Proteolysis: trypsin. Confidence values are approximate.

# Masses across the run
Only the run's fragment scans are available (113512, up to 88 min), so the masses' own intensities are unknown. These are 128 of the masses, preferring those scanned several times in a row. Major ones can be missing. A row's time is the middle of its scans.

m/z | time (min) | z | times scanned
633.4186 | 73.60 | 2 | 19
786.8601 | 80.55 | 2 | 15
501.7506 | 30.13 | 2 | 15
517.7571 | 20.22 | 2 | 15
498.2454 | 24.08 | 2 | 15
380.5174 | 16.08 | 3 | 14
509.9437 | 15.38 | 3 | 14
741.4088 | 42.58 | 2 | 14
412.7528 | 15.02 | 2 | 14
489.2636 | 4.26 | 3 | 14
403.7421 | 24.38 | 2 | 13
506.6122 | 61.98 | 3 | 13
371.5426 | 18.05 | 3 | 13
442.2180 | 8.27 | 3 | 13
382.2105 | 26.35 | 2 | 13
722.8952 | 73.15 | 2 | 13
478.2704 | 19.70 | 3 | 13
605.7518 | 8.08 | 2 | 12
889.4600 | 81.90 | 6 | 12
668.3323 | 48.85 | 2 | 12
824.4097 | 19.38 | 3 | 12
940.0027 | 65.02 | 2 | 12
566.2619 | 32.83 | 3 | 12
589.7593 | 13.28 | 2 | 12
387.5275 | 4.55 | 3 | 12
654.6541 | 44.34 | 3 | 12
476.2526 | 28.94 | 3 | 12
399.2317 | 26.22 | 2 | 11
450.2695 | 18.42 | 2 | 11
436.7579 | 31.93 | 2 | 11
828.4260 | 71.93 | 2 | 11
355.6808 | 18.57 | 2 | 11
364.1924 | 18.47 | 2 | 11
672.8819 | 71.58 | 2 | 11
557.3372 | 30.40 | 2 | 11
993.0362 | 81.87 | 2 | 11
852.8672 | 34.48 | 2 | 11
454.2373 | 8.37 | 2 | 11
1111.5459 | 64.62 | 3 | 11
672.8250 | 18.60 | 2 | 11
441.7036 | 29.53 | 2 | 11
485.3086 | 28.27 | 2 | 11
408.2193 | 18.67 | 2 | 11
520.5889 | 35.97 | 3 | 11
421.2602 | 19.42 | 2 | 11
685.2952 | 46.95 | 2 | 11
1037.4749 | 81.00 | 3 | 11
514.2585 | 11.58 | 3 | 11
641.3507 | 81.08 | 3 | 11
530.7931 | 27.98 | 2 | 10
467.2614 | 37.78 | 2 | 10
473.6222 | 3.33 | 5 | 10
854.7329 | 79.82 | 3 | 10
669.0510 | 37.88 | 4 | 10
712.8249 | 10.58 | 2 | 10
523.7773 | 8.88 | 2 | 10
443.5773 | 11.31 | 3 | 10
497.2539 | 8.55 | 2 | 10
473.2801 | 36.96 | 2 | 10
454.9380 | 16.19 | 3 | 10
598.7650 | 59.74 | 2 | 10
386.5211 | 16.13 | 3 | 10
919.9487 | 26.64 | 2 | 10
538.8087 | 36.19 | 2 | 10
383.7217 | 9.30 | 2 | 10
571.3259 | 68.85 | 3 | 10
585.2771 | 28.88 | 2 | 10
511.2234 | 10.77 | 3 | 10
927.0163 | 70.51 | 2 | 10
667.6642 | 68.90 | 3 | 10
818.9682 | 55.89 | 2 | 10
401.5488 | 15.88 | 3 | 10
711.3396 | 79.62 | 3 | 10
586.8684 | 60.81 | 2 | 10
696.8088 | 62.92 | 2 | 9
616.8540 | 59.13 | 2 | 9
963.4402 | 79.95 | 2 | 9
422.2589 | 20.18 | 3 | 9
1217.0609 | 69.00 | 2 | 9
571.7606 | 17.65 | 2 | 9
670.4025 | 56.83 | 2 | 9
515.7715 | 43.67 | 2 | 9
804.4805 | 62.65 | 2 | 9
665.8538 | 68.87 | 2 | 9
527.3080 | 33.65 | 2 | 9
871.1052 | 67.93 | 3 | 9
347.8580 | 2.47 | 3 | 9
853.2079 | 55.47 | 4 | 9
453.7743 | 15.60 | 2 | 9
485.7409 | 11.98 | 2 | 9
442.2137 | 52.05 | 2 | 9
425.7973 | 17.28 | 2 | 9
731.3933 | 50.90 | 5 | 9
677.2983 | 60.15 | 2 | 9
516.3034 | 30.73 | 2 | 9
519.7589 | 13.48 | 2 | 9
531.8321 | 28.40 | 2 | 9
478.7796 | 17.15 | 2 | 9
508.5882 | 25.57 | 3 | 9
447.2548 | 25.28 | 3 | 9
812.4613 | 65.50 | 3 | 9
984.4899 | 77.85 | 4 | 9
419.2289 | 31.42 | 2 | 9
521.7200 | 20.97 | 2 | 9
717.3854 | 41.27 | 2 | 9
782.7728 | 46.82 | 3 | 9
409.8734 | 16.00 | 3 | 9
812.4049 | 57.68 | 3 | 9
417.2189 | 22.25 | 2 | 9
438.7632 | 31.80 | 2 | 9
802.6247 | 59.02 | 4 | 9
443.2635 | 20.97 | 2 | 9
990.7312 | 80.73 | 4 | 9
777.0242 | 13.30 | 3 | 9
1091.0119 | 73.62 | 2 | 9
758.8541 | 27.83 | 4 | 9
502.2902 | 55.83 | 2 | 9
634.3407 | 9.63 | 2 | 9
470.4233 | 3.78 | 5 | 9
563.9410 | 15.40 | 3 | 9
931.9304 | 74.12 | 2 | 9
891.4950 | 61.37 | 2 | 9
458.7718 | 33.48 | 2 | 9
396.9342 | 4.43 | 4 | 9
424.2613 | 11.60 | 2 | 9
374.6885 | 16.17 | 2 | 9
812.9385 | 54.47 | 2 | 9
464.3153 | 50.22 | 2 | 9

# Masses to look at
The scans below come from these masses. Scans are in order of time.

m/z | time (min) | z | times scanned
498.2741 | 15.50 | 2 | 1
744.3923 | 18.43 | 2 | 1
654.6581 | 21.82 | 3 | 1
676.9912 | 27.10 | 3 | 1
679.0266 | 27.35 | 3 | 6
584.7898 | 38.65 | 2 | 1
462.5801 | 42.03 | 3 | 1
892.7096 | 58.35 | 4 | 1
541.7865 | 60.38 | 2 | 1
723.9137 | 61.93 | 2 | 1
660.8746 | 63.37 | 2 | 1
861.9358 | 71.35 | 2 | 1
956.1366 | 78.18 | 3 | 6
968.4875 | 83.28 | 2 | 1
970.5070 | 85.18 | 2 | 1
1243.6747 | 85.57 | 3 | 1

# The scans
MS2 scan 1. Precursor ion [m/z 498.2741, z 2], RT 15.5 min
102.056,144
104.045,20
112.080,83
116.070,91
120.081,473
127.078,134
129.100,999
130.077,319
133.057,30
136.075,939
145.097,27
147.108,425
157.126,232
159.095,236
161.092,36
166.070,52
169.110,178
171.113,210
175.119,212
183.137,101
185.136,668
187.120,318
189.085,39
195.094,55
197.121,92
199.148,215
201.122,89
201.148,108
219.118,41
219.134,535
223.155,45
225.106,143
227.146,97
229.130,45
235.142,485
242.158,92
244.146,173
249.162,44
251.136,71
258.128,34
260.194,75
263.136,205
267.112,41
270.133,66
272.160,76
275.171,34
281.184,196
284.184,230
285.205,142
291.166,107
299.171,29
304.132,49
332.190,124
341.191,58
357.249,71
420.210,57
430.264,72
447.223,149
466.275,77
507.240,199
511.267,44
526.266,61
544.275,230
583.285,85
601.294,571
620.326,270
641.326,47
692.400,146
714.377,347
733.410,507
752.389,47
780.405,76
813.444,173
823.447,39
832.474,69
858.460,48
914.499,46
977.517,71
Peak assignments: imm(E) at 102.056; imm(Y) at 136.075; a(2) at 235.142; b(2) at 263.136; y(3) at 291.166; y(4) at 420.210; y(5) at 507.240; y(6) at 620.326; y(7) at 733.410; y(8) at 832.474
Peptide: YVILSESGK
Assignment confidence: firm
Could also be: none

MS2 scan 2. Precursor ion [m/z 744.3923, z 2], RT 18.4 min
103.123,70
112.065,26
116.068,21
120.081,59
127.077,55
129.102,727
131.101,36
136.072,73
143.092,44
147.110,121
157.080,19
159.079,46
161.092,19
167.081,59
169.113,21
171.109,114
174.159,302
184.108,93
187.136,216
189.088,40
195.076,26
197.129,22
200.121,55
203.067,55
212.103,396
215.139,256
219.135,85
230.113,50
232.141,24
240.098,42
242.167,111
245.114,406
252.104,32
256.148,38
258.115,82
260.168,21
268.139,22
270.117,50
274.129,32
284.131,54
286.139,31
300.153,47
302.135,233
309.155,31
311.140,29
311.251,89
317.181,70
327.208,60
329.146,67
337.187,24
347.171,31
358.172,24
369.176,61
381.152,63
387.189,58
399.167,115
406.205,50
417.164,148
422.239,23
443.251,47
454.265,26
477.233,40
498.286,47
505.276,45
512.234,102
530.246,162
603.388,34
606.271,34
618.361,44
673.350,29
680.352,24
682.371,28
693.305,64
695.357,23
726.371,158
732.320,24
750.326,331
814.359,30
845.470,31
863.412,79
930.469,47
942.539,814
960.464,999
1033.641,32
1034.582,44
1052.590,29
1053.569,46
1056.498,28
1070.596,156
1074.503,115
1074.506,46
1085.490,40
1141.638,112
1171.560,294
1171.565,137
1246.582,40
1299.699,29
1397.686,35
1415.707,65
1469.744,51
Peak assignments: a(2) at 161.092; b(2) at 189.088; b(4)-H2O at 329.146; y(4) at 406.205; y(5) at 505.276; y(6) at 618.361; y(8) at 845.470; y(9) at 942.539; y(10)-H2O at 1052.590; y(10)-NH3 at 1053.569; y(10) at 1070.596; y(11) at 1141.638; y(13) at 1299.699
Peptide: STSAAQPNLLVSGSR
Assignment confidence: firm
Could also be: none

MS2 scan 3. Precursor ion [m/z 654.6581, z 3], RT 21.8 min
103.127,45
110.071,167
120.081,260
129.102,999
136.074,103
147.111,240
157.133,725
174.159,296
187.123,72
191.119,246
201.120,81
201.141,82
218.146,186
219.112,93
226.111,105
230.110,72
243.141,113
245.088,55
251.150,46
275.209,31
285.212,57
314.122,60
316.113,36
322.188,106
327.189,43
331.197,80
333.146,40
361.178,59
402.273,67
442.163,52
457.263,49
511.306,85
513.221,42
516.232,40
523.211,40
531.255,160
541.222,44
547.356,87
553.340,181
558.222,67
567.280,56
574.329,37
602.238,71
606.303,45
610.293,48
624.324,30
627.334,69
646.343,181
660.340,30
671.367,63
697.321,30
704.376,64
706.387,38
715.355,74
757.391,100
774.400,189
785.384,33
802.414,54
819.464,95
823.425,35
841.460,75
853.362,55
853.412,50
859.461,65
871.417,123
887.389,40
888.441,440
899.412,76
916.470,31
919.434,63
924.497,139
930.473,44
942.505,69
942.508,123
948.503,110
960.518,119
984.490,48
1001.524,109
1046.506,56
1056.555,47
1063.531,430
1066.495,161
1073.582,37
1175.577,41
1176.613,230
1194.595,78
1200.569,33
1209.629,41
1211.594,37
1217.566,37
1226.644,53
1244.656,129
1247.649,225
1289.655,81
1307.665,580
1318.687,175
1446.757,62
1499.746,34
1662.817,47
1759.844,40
Peak assignments: y(1)-H2O at 129.102; y(1) at 147.111; a(2) at 157.133; y(2) at 275.209; b(5) at 516.232; y(11)++ at 624.324; b(7)-H2O at 697.321; y(13)-NH3++ at 715.355; y(14)++ at 774.400; y(7) at 819.464; y(8) at 948.503; y(9)-NH3 at 1046.506; y(9) at 1063.531; y(10) at 1176.613; y(11) at 1247.649; y(12) at 1318.687; y(13) at 1446.757; y(15) at 1662.817; y(16)-H2O at 1759.844
Peptide: AIDDTQAAIDESTNELKK
Assignment confidence: firm
Could also be: none

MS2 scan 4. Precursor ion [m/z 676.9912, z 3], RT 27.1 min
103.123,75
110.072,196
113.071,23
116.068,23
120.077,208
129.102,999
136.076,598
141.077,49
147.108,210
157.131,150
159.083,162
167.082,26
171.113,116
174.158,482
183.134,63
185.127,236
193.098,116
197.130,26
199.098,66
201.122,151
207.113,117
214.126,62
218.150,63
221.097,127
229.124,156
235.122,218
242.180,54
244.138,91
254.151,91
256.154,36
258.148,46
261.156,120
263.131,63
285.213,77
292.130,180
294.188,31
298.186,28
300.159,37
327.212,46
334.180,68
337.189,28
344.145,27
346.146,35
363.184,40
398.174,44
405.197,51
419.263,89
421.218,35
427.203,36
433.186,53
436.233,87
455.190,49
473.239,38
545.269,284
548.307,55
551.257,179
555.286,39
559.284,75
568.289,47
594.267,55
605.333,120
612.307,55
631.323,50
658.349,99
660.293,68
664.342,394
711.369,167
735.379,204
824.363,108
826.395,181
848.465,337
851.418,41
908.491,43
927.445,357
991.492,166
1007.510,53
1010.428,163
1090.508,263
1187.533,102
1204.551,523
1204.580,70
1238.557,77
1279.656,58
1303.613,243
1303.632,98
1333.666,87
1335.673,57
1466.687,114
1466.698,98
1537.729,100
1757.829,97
Peak assignments: y(1)-H2O at 129.102; imm(Y) at 136.076; b(3)-H2O at 254.151; SLG internal at 258.148; GYA internal at 292.130; YAY internal at 398.174; y(4) at 419.263; GYAY internal at 455.190; b(6)-H2O at 545.269; y(5) at 548.307; y(10)-NH3++ at 594.267; y(6) at 711.369; y(7) at 826.395; y(8) at 927.445; y(9) at 1090.508; y(10)-NH3 at 1187.533; y(10) at 1204.551; y(11) at 1303.613; y(12) at 1466.687; y(13) at 1537.729
Peptide: ASLGYAYVNYTDYESGKK
Assignment confidence: firm
Could also be: none

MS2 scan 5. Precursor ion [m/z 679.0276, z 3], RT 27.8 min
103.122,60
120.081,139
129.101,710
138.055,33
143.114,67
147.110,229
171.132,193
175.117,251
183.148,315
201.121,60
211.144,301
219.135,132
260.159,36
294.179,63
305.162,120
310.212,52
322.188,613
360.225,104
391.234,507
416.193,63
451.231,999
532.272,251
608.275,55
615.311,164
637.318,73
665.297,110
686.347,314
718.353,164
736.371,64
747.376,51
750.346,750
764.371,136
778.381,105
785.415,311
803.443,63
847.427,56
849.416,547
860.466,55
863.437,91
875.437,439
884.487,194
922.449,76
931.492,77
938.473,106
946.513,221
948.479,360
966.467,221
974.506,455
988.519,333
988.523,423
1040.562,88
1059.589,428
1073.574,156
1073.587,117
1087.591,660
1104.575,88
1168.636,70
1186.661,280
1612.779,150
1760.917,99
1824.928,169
Peak assignments: y(1)-H2O at 129.101; y(1) at 147.110; a(2) at 183.148; b(2) at 211.144; PLV internal at 310.212; y(3) at 360.225; y(5) at 532.272; y(6)-CH4SO at 615.311; y(7)-CH4SO at 686.347; y(7) at 750.346; y(16)++ at 778.381; y(8)-CH4SO at 785.415; b(8) at 803.443; y(18)-H2O++ at 847.427; y(8) at 849.416; b(9) at 860.466; y(9)-CH4SO at 884.487; b(10) at 931.492; y(9) at 948.479; b(11) at 988.519; a(12) at 1059.589; b(12) at 1087.591; y(11) at 1104.575; b(13)-H2O at 1168.636; b(13) at 1186.661; y(17) at 1612.779; y(19) at 1824.928
Peptide: LPLVGGHEGAGVVVAM(+15.99)GDNVK
Assignment confidence: good
Could also be: none

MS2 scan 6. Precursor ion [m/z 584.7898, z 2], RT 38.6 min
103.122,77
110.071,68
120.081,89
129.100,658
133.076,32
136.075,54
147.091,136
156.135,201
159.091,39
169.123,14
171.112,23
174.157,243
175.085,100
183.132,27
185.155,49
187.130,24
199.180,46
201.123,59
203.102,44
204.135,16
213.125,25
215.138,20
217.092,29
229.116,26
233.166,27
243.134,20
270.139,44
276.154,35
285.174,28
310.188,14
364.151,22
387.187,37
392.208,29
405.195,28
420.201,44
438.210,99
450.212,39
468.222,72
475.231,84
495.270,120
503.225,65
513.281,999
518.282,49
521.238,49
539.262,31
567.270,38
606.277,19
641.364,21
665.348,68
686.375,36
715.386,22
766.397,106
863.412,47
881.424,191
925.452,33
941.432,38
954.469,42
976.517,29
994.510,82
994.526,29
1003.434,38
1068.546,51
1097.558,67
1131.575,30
Peak assignments: imm(F) at 120.081; y(2) at 276.154; y(3)-H2O at 387.187; y(3) at 405.195; y(4) at 518.282; y(5) at 665.348; y(6) at 766.397; y(7)-H2O at 863.412; y(7) at 881.424; y(8) at 994.510
Peptide: SSLDTFLEEK
Assignment confidence: firm
Could also be: none

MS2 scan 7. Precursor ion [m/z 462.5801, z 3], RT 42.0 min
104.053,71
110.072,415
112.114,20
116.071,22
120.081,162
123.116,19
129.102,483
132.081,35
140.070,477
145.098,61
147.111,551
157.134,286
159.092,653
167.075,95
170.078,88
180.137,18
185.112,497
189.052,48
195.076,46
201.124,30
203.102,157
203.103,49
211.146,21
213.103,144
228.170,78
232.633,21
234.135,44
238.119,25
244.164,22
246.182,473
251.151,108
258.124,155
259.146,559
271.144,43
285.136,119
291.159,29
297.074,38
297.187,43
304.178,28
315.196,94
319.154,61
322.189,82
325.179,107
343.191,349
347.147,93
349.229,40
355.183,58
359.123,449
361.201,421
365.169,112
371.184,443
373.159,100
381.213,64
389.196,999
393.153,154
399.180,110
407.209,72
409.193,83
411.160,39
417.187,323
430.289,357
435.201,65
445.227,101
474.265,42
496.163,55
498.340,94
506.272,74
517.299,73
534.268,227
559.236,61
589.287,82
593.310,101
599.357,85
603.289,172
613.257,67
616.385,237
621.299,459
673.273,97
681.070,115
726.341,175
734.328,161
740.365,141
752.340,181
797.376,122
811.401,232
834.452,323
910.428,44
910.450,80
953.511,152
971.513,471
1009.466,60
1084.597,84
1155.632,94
Peak assignments: imm(M) at 104.053; imm(H) at 110.072; y(1)-H2O at 129.102; y(1) at 147.111; imm(W) at 159.092; y(3)++ at 180.137; a(2) at 203.102; y(2)-H2O at 228.170; y(2) at 246.182; ALH internal at 322.189; b(5)-H2O at 534.268; y(5)-NH3 at 599.357; y(5) at 616.385; b(6)-H2O at 621.299; b(7)-H2O at 752.340; y(7) at 834.452; y(8)-H2O at 953.511; y(8) at 971.513; b(9)-H2O at 1009.466; y(9) at 1084.597; y(10) at 1155.632
Peptide: ETALHSMWAIVK
Assignment confidence: firm
Could also be: none

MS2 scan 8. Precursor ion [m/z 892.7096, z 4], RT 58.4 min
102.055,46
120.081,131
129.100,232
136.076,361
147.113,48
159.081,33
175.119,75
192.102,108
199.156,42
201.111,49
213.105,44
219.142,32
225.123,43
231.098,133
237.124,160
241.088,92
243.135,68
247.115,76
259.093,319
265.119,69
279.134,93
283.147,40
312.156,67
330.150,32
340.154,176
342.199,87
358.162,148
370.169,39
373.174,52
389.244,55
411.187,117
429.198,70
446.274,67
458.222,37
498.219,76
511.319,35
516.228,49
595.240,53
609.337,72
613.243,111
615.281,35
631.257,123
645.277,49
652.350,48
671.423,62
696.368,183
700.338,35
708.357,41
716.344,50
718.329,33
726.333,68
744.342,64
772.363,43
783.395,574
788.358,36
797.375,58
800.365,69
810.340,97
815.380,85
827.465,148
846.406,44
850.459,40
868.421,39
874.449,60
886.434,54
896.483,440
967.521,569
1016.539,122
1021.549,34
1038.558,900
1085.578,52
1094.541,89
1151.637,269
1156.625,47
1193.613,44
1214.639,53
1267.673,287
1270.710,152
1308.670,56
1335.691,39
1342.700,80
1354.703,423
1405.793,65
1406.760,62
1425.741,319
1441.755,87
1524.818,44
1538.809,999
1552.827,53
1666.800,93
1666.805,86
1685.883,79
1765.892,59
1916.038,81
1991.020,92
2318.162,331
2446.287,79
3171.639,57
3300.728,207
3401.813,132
Peak assignments: imm(E) at 102.055; imm(F) at 120.081; imm(Y) at 136.076; y(1) at 147.113; a(2) at 237.124; b(2) at 265.119; y(3) at 389.244; y(7) at 850.459; y(23)+++ at 896.483; y(9) at 1094.541; y(10) at 1193.613; y(21)-H2O++ at 1214.639; y(23)-NH3++ at 1335.691; y(14) at 1666.800; y(17) at 1991.020; y(20) at 2318.162; y(21) at 2446.287; y(27) at 3171.639; y(28) at 3300.728
Peptide: YTEEELLQLKPTEPVKPNFDVDEFNSIIEK at M+3
Assignment confidence: good
Could also be: none

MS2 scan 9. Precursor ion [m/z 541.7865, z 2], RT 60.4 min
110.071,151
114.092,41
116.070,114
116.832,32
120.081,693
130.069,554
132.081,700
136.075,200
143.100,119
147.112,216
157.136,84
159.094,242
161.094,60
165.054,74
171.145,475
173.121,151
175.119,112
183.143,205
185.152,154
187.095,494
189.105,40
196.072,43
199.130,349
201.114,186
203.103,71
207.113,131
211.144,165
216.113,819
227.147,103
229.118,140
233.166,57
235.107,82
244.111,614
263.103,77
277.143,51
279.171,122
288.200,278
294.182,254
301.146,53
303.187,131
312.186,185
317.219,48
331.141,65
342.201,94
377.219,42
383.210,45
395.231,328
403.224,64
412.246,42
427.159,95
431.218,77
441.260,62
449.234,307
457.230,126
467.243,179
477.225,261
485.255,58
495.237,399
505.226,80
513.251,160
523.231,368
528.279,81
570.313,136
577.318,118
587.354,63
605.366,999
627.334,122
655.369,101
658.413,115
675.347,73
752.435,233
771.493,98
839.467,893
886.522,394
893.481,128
Peak assignments: imm(F) at 120.081; y(1) at 147.112; imm(W) at 159.094; a(2) at 216.113; b(2) at 244.111; y(2) at 294.182; y(5)++ at 303.187; b(3) at 331.141; y(3)-H2O at 377.219; y(3) at 395.231; y(5)-H2O at 587.354; y(5) at 605.366; y(6) at 752.435; y(7) at 839.467
Peptide: GWSFPLTFK
Assignment confidence: firm
Could also be: none

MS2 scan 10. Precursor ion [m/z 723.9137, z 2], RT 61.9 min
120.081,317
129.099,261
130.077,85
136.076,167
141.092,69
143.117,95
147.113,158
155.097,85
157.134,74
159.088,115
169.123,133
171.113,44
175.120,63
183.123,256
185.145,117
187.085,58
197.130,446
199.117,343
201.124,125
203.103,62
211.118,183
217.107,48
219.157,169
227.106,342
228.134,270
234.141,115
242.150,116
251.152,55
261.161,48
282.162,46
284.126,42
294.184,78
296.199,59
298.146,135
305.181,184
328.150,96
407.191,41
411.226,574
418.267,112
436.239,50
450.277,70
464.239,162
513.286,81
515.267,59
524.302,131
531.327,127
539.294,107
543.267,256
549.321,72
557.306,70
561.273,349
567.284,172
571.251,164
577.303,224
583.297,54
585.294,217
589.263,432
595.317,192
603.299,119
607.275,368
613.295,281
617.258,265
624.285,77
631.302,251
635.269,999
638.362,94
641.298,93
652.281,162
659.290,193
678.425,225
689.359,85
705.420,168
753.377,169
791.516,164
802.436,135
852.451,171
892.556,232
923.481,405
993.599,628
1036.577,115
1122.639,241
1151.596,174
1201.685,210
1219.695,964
Peak assignments: imm(F) at 120.081; y(1) at 147.113; b(2) at 228.134; y(2) at 234.141; y(3) at 305.181; PET internal at 328.150; y(4) at 418.267; y(6) at 678.425; y(7) at 791.516; y(8) at 892.556; y(9) at 993.599; y(10) at 1122.639; y(11)-H2O at 1201.685; y(11) at 1219.695
Peptide: LNPETTLFLIASK
Assignment confidence: firm
Could also be: none

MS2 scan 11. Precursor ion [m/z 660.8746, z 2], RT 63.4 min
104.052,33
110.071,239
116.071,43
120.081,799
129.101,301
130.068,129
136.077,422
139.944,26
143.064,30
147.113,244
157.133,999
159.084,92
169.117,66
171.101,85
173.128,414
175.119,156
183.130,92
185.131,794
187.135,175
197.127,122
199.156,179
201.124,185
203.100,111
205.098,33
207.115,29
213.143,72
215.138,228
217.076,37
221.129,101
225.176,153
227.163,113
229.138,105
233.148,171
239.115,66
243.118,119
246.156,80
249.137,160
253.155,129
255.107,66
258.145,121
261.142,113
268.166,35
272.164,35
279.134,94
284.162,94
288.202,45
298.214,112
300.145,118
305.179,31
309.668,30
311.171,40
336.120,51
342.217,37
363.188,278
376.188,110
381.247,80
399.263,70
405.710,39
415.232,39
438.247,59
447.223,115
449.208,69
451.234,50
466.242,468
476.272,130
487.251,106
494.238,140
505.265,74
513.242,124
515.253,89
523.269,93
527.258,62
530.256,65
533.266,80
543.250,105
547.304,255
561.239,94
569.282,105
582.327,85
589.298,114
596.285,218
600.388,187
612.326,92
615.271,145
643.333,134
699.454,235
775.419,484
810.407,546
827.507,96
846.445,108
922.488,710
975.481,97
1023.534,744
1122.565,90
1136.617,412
Peak assignments: imm(F) at 120.081; y(1)-H2O at 129.101; y(1) at 147.113; a(2) at 157.133; b(2) at 185.131; y(2)-H2O at 258.145; b(3) at 298.214; y(3) at 363.188; FID internal at 376.188; b(4)-H2O at 381.247; b(4) at 399.263; FIDA internal at 447.223; y(4) at 476.272; y(5) at 547.304; y(7) at 775.419; y(8) at 922.488; y(9) at 1023.534; y(10) at 1136.617
Peptide: AILTFIDAISEK
Assignment confidence: firm
Could also be: none

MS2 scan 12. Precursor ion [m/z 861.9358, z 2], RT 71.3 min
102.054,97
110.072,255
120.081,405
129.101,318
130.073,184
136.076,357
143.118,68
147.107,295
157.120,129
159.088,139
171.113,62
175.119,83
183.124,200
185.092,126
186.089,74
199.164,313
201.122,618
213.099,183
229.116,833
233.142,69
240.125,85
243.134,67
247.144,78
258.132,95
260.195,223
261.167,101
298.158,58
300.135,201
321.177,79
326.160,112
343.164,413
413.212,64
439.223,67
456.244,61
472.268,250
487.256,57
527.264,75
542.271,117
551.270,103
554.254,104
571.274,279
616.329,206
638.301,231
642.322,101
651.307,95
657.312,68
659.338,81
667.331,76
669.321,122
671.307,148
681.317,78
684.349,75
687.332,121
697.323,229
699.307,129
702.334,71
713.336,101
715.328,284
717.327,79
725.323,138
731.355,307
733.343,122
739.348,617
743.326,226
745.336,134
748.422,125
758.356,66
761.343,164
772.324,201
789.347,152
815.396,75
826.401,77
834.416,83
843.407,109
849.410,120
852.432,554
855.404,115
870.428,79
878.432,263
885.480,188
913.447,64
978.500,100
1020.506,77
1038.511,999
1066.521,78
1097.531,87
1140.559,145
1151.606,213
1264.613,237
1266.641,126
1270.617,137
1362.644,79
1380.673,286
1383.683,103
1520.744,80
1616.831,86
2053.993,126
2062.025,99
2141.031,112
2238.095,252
Peak assignments: imm(E) at 102.054; a(2) at 201.122; b(2) at 229.116; y(3) at 321.177; LND internal at 343.164; b(4)-NH3 at 439.223; b(4) at 456.244; y(5) at 551.270; b(5)-NH3 at 554.254; b(5) at 571.274; y(6) at 638.301; b(6)-NH3 at 667.331; b(6) at 684.349; y(7) at 739.348; y(8)-H2O at 834.416; y(8) at 852.432; b(7) at 870.428; y(9)-H2O at 1020.506; y(9) at 1038.511; y(10) at 1151.606; y(11) at 1266.641; y(12)-H2O at 1362.644; y(12) at 1380.673; b(12)-H2O at 1383.683
Peptide: DLLNDIWITSTESSK at M+1
Assignment confidence: firm
Could also be: none

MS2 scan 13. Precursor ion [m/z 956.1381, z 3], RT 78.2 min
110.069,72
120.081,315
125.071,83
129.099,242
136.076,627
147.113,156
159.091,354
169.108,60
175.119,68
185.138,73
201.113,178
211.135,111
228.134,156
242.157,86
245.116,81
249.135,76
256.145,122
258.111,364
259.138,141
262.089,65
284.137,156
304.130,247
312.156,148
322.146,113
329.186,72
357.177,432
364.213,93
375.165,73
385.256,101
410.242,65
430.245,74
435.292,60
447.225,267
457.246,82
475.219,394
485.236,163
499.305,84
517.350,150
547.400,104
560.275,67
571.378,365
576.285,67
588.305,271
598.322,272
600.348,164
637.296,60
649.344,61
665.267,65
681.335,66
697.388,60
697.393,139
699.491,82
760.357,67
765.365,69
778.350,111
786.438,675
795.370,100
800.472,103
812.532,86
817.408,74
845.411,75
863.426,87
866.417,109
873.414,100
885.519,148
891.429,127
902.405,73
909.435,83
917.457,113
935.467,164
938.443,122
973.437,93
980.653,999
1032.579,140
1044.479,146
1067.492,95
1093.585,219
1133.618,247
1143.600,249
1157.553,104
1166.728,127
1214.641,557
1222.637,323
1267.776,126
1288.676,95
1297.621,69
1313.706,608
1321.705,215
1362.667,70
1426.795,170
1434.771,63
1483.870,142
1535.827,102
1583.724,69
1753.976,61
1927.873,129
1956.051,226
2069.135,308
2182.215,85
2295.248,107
Peak assignments: none made
Peptide: none found

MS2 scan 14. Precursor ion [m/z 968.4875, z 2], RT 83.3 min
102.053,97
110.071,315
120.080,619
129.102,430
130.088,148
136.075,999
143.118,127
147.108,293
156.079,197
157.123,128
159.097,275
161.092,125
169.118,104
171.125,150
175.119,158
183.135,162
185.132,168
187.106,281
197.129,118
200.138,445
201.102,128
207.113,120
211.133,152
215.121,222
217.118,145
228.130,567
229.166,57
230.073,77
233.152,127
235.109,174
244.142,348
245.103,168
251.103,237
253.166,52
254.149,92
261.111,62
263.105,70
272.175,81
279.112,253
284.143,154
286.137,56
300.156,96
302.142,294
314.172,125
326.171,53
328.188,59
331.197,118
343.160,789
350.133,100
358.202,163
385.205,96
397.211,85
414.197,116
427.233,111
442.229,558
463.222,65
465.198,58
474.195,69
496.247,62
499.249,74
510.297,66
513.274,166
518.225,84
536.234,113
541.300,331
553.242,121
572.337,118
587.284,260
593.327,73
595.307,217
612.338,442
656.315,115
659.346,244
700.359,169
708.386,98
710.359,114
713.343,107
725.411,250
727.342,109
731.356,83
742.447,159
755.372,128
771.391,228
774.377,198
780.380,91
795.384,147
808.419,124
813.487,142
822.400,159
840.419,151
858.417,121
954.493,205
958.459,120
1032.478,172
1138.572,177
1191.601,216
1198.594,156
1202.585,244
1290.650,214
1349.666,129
Peak assignments: imm(F) at 120.080; imm(Y) at 136.075; y(2) at 161.092; a(2) at 200.138; b(2) at 228.130; DVV internal at 314.172; IDV internal at 328.188; b(3) at 343.160; DYA internal at 350.133; DVVA internal at 385.205; AIND internal at 414.197; b(4) at 442.229; SVDY internal at 465.198; NDPF internal at 474.195; b(5) at 541.300; b(6)-NH3 at 595.307; b(6) at 612.338; b(7)-NH3 at 708.386; b(7) at 725.411; b(9) at 954.493; b(11) at 1198.594
Peptide: NIDVVAINDPFISVDYAA
Assignment confidence: firm
Could also be: none

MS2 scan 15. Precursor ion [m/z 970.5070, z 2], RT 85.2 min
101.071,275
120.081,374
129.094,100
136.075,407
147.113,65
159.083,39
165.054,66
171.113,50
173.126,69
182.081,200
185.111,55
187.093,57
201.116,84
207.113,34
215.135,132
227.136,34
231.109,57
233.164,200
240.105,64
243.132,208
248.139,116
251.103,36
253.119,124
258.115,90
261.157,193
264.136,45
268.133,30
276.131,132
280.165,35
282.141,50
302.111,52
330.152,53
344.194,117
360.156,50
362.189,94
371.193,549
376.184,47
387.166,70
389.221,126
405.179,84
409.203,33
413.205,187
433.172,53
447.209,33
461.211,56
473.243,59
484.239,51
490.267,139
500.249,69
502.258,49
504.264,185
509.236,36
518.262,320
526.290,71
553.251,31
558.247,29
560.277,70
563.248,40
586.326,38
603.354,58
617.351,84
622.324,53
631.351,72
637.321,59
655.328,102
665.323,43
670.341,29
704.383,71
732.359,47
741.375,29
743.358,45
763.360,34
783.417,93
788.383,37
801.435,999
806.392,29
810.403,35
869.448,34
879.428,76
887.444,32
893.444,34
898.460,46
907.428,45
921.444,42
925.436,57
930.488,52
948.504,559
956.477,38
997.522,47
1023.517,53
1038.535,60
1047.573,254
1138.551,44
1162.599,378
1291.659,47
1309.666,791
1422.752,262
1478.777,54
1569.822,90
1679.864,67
Peak assignments: imm(Q) at 101.071; imm(F) at 120.081; y(1) at 147.113; FI-CO internal at 233.164; b(2) at 243.132; FI internal at 261.157; VFP internal at 344.194; b(3) at 371.193; IFD internal at 376.184; EQF-H2O internal at 387.166; QFI internal at 389.221; EQF internal at 405.179; PSID internal at 413.205; a(4) at 490.267; b(4)-H2O at 500.249; y(4) at 504.264; b(4) at 518.262; PSIDL internal at 526.290; a(5) at 603.354; y(5) at 617.351; b(5) at 631.351; PSIDLE internal at 655.328; y(6) at 704.383; y(7) at 801.435; b(7) at 893.444; y(8)-H2O at 930.488; y(8) at 948.504; y(9) at 1047.573; y(10) at 1162.599; y(11)-H2O at 1291.659; y(11) at 1309.666; y(12) at 1422.752; y(13) at 1569.822; y(14)-H2O at 1679.864
Peptide: LEQFIFDVFPSIDLEK
Assignment confidence: firm
Could also be: none

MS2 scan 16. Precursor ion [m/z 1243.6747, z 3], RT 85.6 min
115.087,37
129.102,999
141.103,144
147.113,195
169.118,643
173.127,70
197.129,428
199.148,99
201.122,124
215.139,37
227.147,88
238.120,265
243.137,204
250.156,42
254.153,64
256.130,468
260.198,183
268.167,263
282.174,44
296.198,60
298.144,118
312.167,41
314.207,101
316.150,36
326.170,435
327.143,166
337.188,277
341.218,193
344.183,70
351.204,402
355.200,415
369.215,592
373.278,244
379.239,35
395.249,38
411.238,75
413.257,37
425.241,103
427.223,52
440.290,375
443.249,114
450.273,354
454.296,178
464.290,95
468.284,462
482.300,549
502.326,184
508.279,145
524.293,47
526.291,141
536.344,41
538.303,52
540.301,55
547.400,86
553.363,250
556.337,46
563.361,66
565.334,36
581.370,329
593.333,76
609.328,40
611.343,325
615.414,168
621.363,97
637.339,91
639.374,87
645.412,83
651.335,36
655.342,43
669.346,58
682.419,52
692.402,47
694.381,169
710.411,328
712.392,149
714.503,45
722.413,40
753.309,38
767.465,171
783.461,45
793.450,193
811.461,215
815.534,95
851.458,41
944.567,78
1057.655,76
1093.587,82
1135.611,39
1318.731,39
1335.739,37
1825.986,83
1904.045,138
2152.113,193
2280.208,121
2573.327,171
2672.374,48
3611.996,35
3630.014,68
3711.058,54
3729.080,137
Peak assignments: y(1)-H2O at 129.102; y(1) at 147.113; b(2) at 197.129; PAS-H2O internal at 238.120; b(3)-H2O at 250.156; PAS internal at 256.130; y(2) at 260.198; b(3) at 268.167; SLL-H2O internal at 296.198; SLL internal at 314.207; DLS internal at 316.150; PID internal at 326.170; b(4)-H2O at 337.188; LET internal at 344.183; b(4) at 355.200; PASL internal at 369.215; y(3) at 373.278; TPID internal at 427.223; a(5) at 440.290; SLLE internal at 443.249; b(5)-H2O at 450.273; b(5) at 468.284; PASLL internal at 482.300; y(4) at 502.326; PIDLS internal at 526.291; b(6)-H2O at 563.361; b(6) at 581.370; PASLLE internal at 611.343; y(5) at 615.414; PIDLSL internal at 639.374; a(7) at 682.419; b(7)-H2O at 692.402; b(7) at 710.411; a(8) at 783.461; b(8)-H2O at 793.450; b(8) at 811.461; y(7) at 815.534; y(8) at 944.567; y(9) at 1057.655; b(13)-H2O at 1318.731; y(16) at 1825.986; b(18) at 1904.045; y(19) at 2152.113; y(20) at 2280.208; b(24) at 2573.327; b(25) at 2672.374
Peptide: VPASLLETPIDLSLKPNDPEAENEVLETVLELIK
Assignment confidence: firm
Could also be: none

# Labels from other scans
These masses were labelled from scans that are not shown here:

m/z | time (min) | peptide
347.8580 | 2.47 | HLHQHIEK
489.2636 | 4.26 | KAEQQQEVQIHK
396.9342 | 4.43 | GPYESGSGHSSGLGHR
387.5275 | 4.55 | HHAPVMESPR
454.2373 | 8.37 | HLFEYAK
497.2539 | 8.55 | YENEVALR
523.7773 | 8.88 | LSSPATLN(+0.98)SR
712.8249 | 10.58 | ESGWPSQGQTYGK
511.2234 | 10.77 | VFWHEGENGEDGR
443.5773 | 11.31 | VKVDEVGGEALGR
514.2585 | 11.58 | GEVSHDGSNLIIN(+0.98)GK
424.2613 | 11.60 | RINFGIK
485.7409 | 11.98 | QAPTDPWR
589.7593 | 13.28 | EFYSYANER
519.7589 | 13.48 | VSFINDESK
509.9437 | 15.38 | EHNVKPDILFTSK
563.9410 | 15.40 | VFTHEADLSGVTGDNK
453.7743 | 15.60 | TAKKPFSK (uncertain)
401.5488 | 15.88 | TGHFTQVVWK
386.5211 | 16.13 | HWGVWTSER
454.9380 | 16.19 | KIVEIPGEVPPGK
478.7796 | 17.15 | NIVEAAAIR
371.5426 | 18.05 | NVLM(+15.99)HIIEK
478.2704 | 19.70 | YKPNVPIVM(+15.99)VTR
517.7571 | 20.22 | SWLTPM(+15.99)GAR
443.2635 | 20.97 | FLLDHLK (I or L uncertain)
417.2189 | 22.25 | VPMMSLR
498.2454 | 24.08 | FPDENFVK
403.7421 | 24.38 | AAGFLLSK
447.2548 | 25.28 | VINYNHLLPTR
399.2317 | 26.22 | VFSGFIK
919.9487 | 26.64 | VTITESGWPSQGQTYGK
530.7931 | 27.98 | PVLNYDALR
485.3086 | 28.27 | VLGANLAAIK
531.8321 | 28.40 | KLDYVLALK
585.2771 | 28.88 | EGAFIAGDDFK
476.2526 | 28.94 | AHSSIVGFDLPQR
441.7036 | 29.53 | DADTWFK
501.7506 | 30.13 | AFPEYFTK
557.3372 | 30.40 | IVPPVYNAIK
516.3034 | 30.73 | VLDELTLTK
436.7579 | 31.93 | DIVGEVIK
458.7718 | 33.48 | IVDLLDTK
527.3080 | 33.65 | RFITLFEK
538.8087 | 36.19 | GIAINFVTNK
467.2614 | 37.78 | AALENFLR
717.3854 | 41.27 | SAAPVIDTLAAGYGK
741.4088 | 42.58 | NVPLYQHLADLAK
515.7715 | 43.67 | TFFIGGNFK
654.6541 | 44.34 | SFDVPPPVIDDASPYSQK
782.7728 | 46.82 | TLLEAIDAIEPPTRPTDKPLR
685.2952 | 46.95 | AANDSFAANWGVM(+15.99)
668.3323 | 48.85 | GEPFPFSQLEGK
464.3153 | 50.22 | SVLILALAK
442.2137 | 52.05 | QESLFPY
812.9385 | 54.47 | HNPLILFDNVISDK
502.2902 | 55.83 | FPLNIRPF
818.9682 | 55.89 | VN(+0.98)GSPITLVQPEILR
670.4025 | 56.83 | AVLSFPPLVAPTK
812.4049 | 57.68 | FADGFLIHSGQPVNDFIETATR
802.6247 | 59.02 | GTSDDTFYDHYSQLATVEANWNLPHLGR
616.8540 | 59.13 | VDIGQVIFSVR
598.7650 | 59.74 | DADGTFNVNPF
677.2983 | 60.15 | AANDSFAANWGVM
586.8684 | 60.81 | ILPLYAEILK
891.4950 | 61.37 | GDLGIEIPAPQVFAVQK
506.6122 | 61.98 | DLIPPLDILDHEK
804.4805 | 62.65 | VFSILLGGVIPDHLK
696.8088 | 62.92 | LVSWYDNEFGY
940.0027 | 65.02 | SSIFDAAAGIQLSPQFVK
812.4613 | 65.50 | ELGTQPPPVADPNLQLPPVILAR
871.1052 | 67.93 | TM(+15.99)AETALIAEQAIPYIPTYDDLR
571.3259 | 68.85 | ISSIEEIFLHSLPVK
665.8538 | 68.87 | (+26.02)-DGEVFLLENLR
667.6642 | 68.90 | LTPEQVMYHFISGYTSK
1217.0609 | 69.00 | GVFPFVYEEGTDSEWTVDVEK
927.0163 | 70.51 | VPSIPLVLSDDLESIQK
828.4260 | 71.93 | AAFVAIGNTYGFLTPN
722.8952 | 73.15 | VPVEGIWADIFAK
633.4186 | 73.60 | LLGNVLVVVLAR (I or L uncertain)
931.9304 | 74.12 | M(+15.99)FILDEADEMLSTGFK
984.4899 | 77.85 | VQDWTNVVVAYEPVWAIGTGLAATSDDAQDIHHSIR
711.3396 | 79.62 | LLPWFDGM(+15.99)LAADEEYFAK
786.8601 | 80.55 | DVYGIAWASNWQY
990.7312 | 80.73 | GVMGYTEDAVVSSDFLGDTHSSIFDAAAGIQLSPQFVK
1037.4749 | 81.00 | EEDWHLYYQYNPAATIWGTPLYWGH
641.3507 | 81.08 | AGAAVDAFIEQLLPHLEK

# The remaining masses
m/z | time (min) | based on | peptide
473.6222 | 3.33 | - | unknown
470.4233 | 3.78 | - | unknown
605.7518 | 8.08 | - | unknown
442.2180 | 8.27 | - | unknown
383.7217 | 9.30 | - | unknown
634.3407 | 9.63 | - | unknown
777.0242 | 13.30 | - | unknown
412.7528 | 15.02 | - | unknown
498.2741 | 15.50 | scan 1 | YVILSESGK
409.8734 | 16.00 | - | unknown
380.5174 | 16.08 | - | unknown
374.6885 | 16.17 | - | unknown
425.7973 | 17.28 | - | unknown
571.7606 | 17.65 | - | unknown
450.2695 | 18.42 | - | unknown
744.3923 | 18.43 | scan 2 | STSAAQPNLLVSGSR
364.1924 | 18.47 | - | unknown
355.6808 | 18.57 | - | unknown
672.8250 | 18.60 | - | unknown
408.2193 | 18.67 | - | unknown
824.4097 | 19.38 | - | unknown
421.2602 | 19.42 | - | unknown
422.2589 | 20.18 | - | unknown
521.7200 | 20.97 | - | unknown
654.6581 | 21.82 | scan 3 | AIDDTQAAIDESTNELKK
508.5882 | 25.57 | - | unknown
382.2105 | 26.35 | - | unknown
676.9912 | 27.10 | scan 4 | ASLGYAYVNYTDYESGKK
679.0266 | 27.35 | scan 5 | LPLVGGHEGAGVVVAM(+15.99)GDNVK
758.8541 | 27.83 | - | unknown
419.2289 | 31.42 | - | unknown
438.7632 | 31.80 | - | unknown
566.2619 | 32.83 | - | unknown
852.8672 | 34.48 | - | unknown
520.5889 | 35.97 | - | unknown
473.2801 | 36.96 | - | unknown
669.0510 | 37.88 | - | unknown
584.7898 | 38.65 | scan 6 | SSLDTFLEEK
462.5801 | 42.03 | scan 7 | ETALHSMWAIVK
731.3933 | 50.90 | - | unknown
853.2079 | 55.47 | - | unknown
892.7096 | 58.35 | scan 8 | YTEEELLQLKPTEPVKPNFDVDEFNSIIEK at M+3
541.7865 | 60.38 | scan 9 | GWSFPLTFK
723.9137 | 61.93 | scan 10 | LNPETTLFLIASK
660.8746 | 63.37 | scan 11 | AILTFIDAISEK
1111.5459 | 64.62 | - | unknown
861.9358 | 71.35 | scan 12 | DLLNDIWITSTESSK at M+1
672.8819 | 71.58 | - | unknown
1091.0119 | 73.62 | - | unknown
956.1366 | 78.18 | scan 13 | unknown
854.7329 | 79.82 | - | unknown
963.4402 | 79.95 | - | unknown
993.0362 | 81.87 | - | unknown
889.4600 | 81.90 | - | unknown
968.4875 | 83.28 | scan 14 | NIDVVAINDPFISVDYAA
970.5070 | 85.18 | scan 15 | LEQFIFDVFPSIDLEK
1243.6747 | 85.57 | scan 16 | VPASLLETPIDLSLKPNDPEAENEVLETVLELIK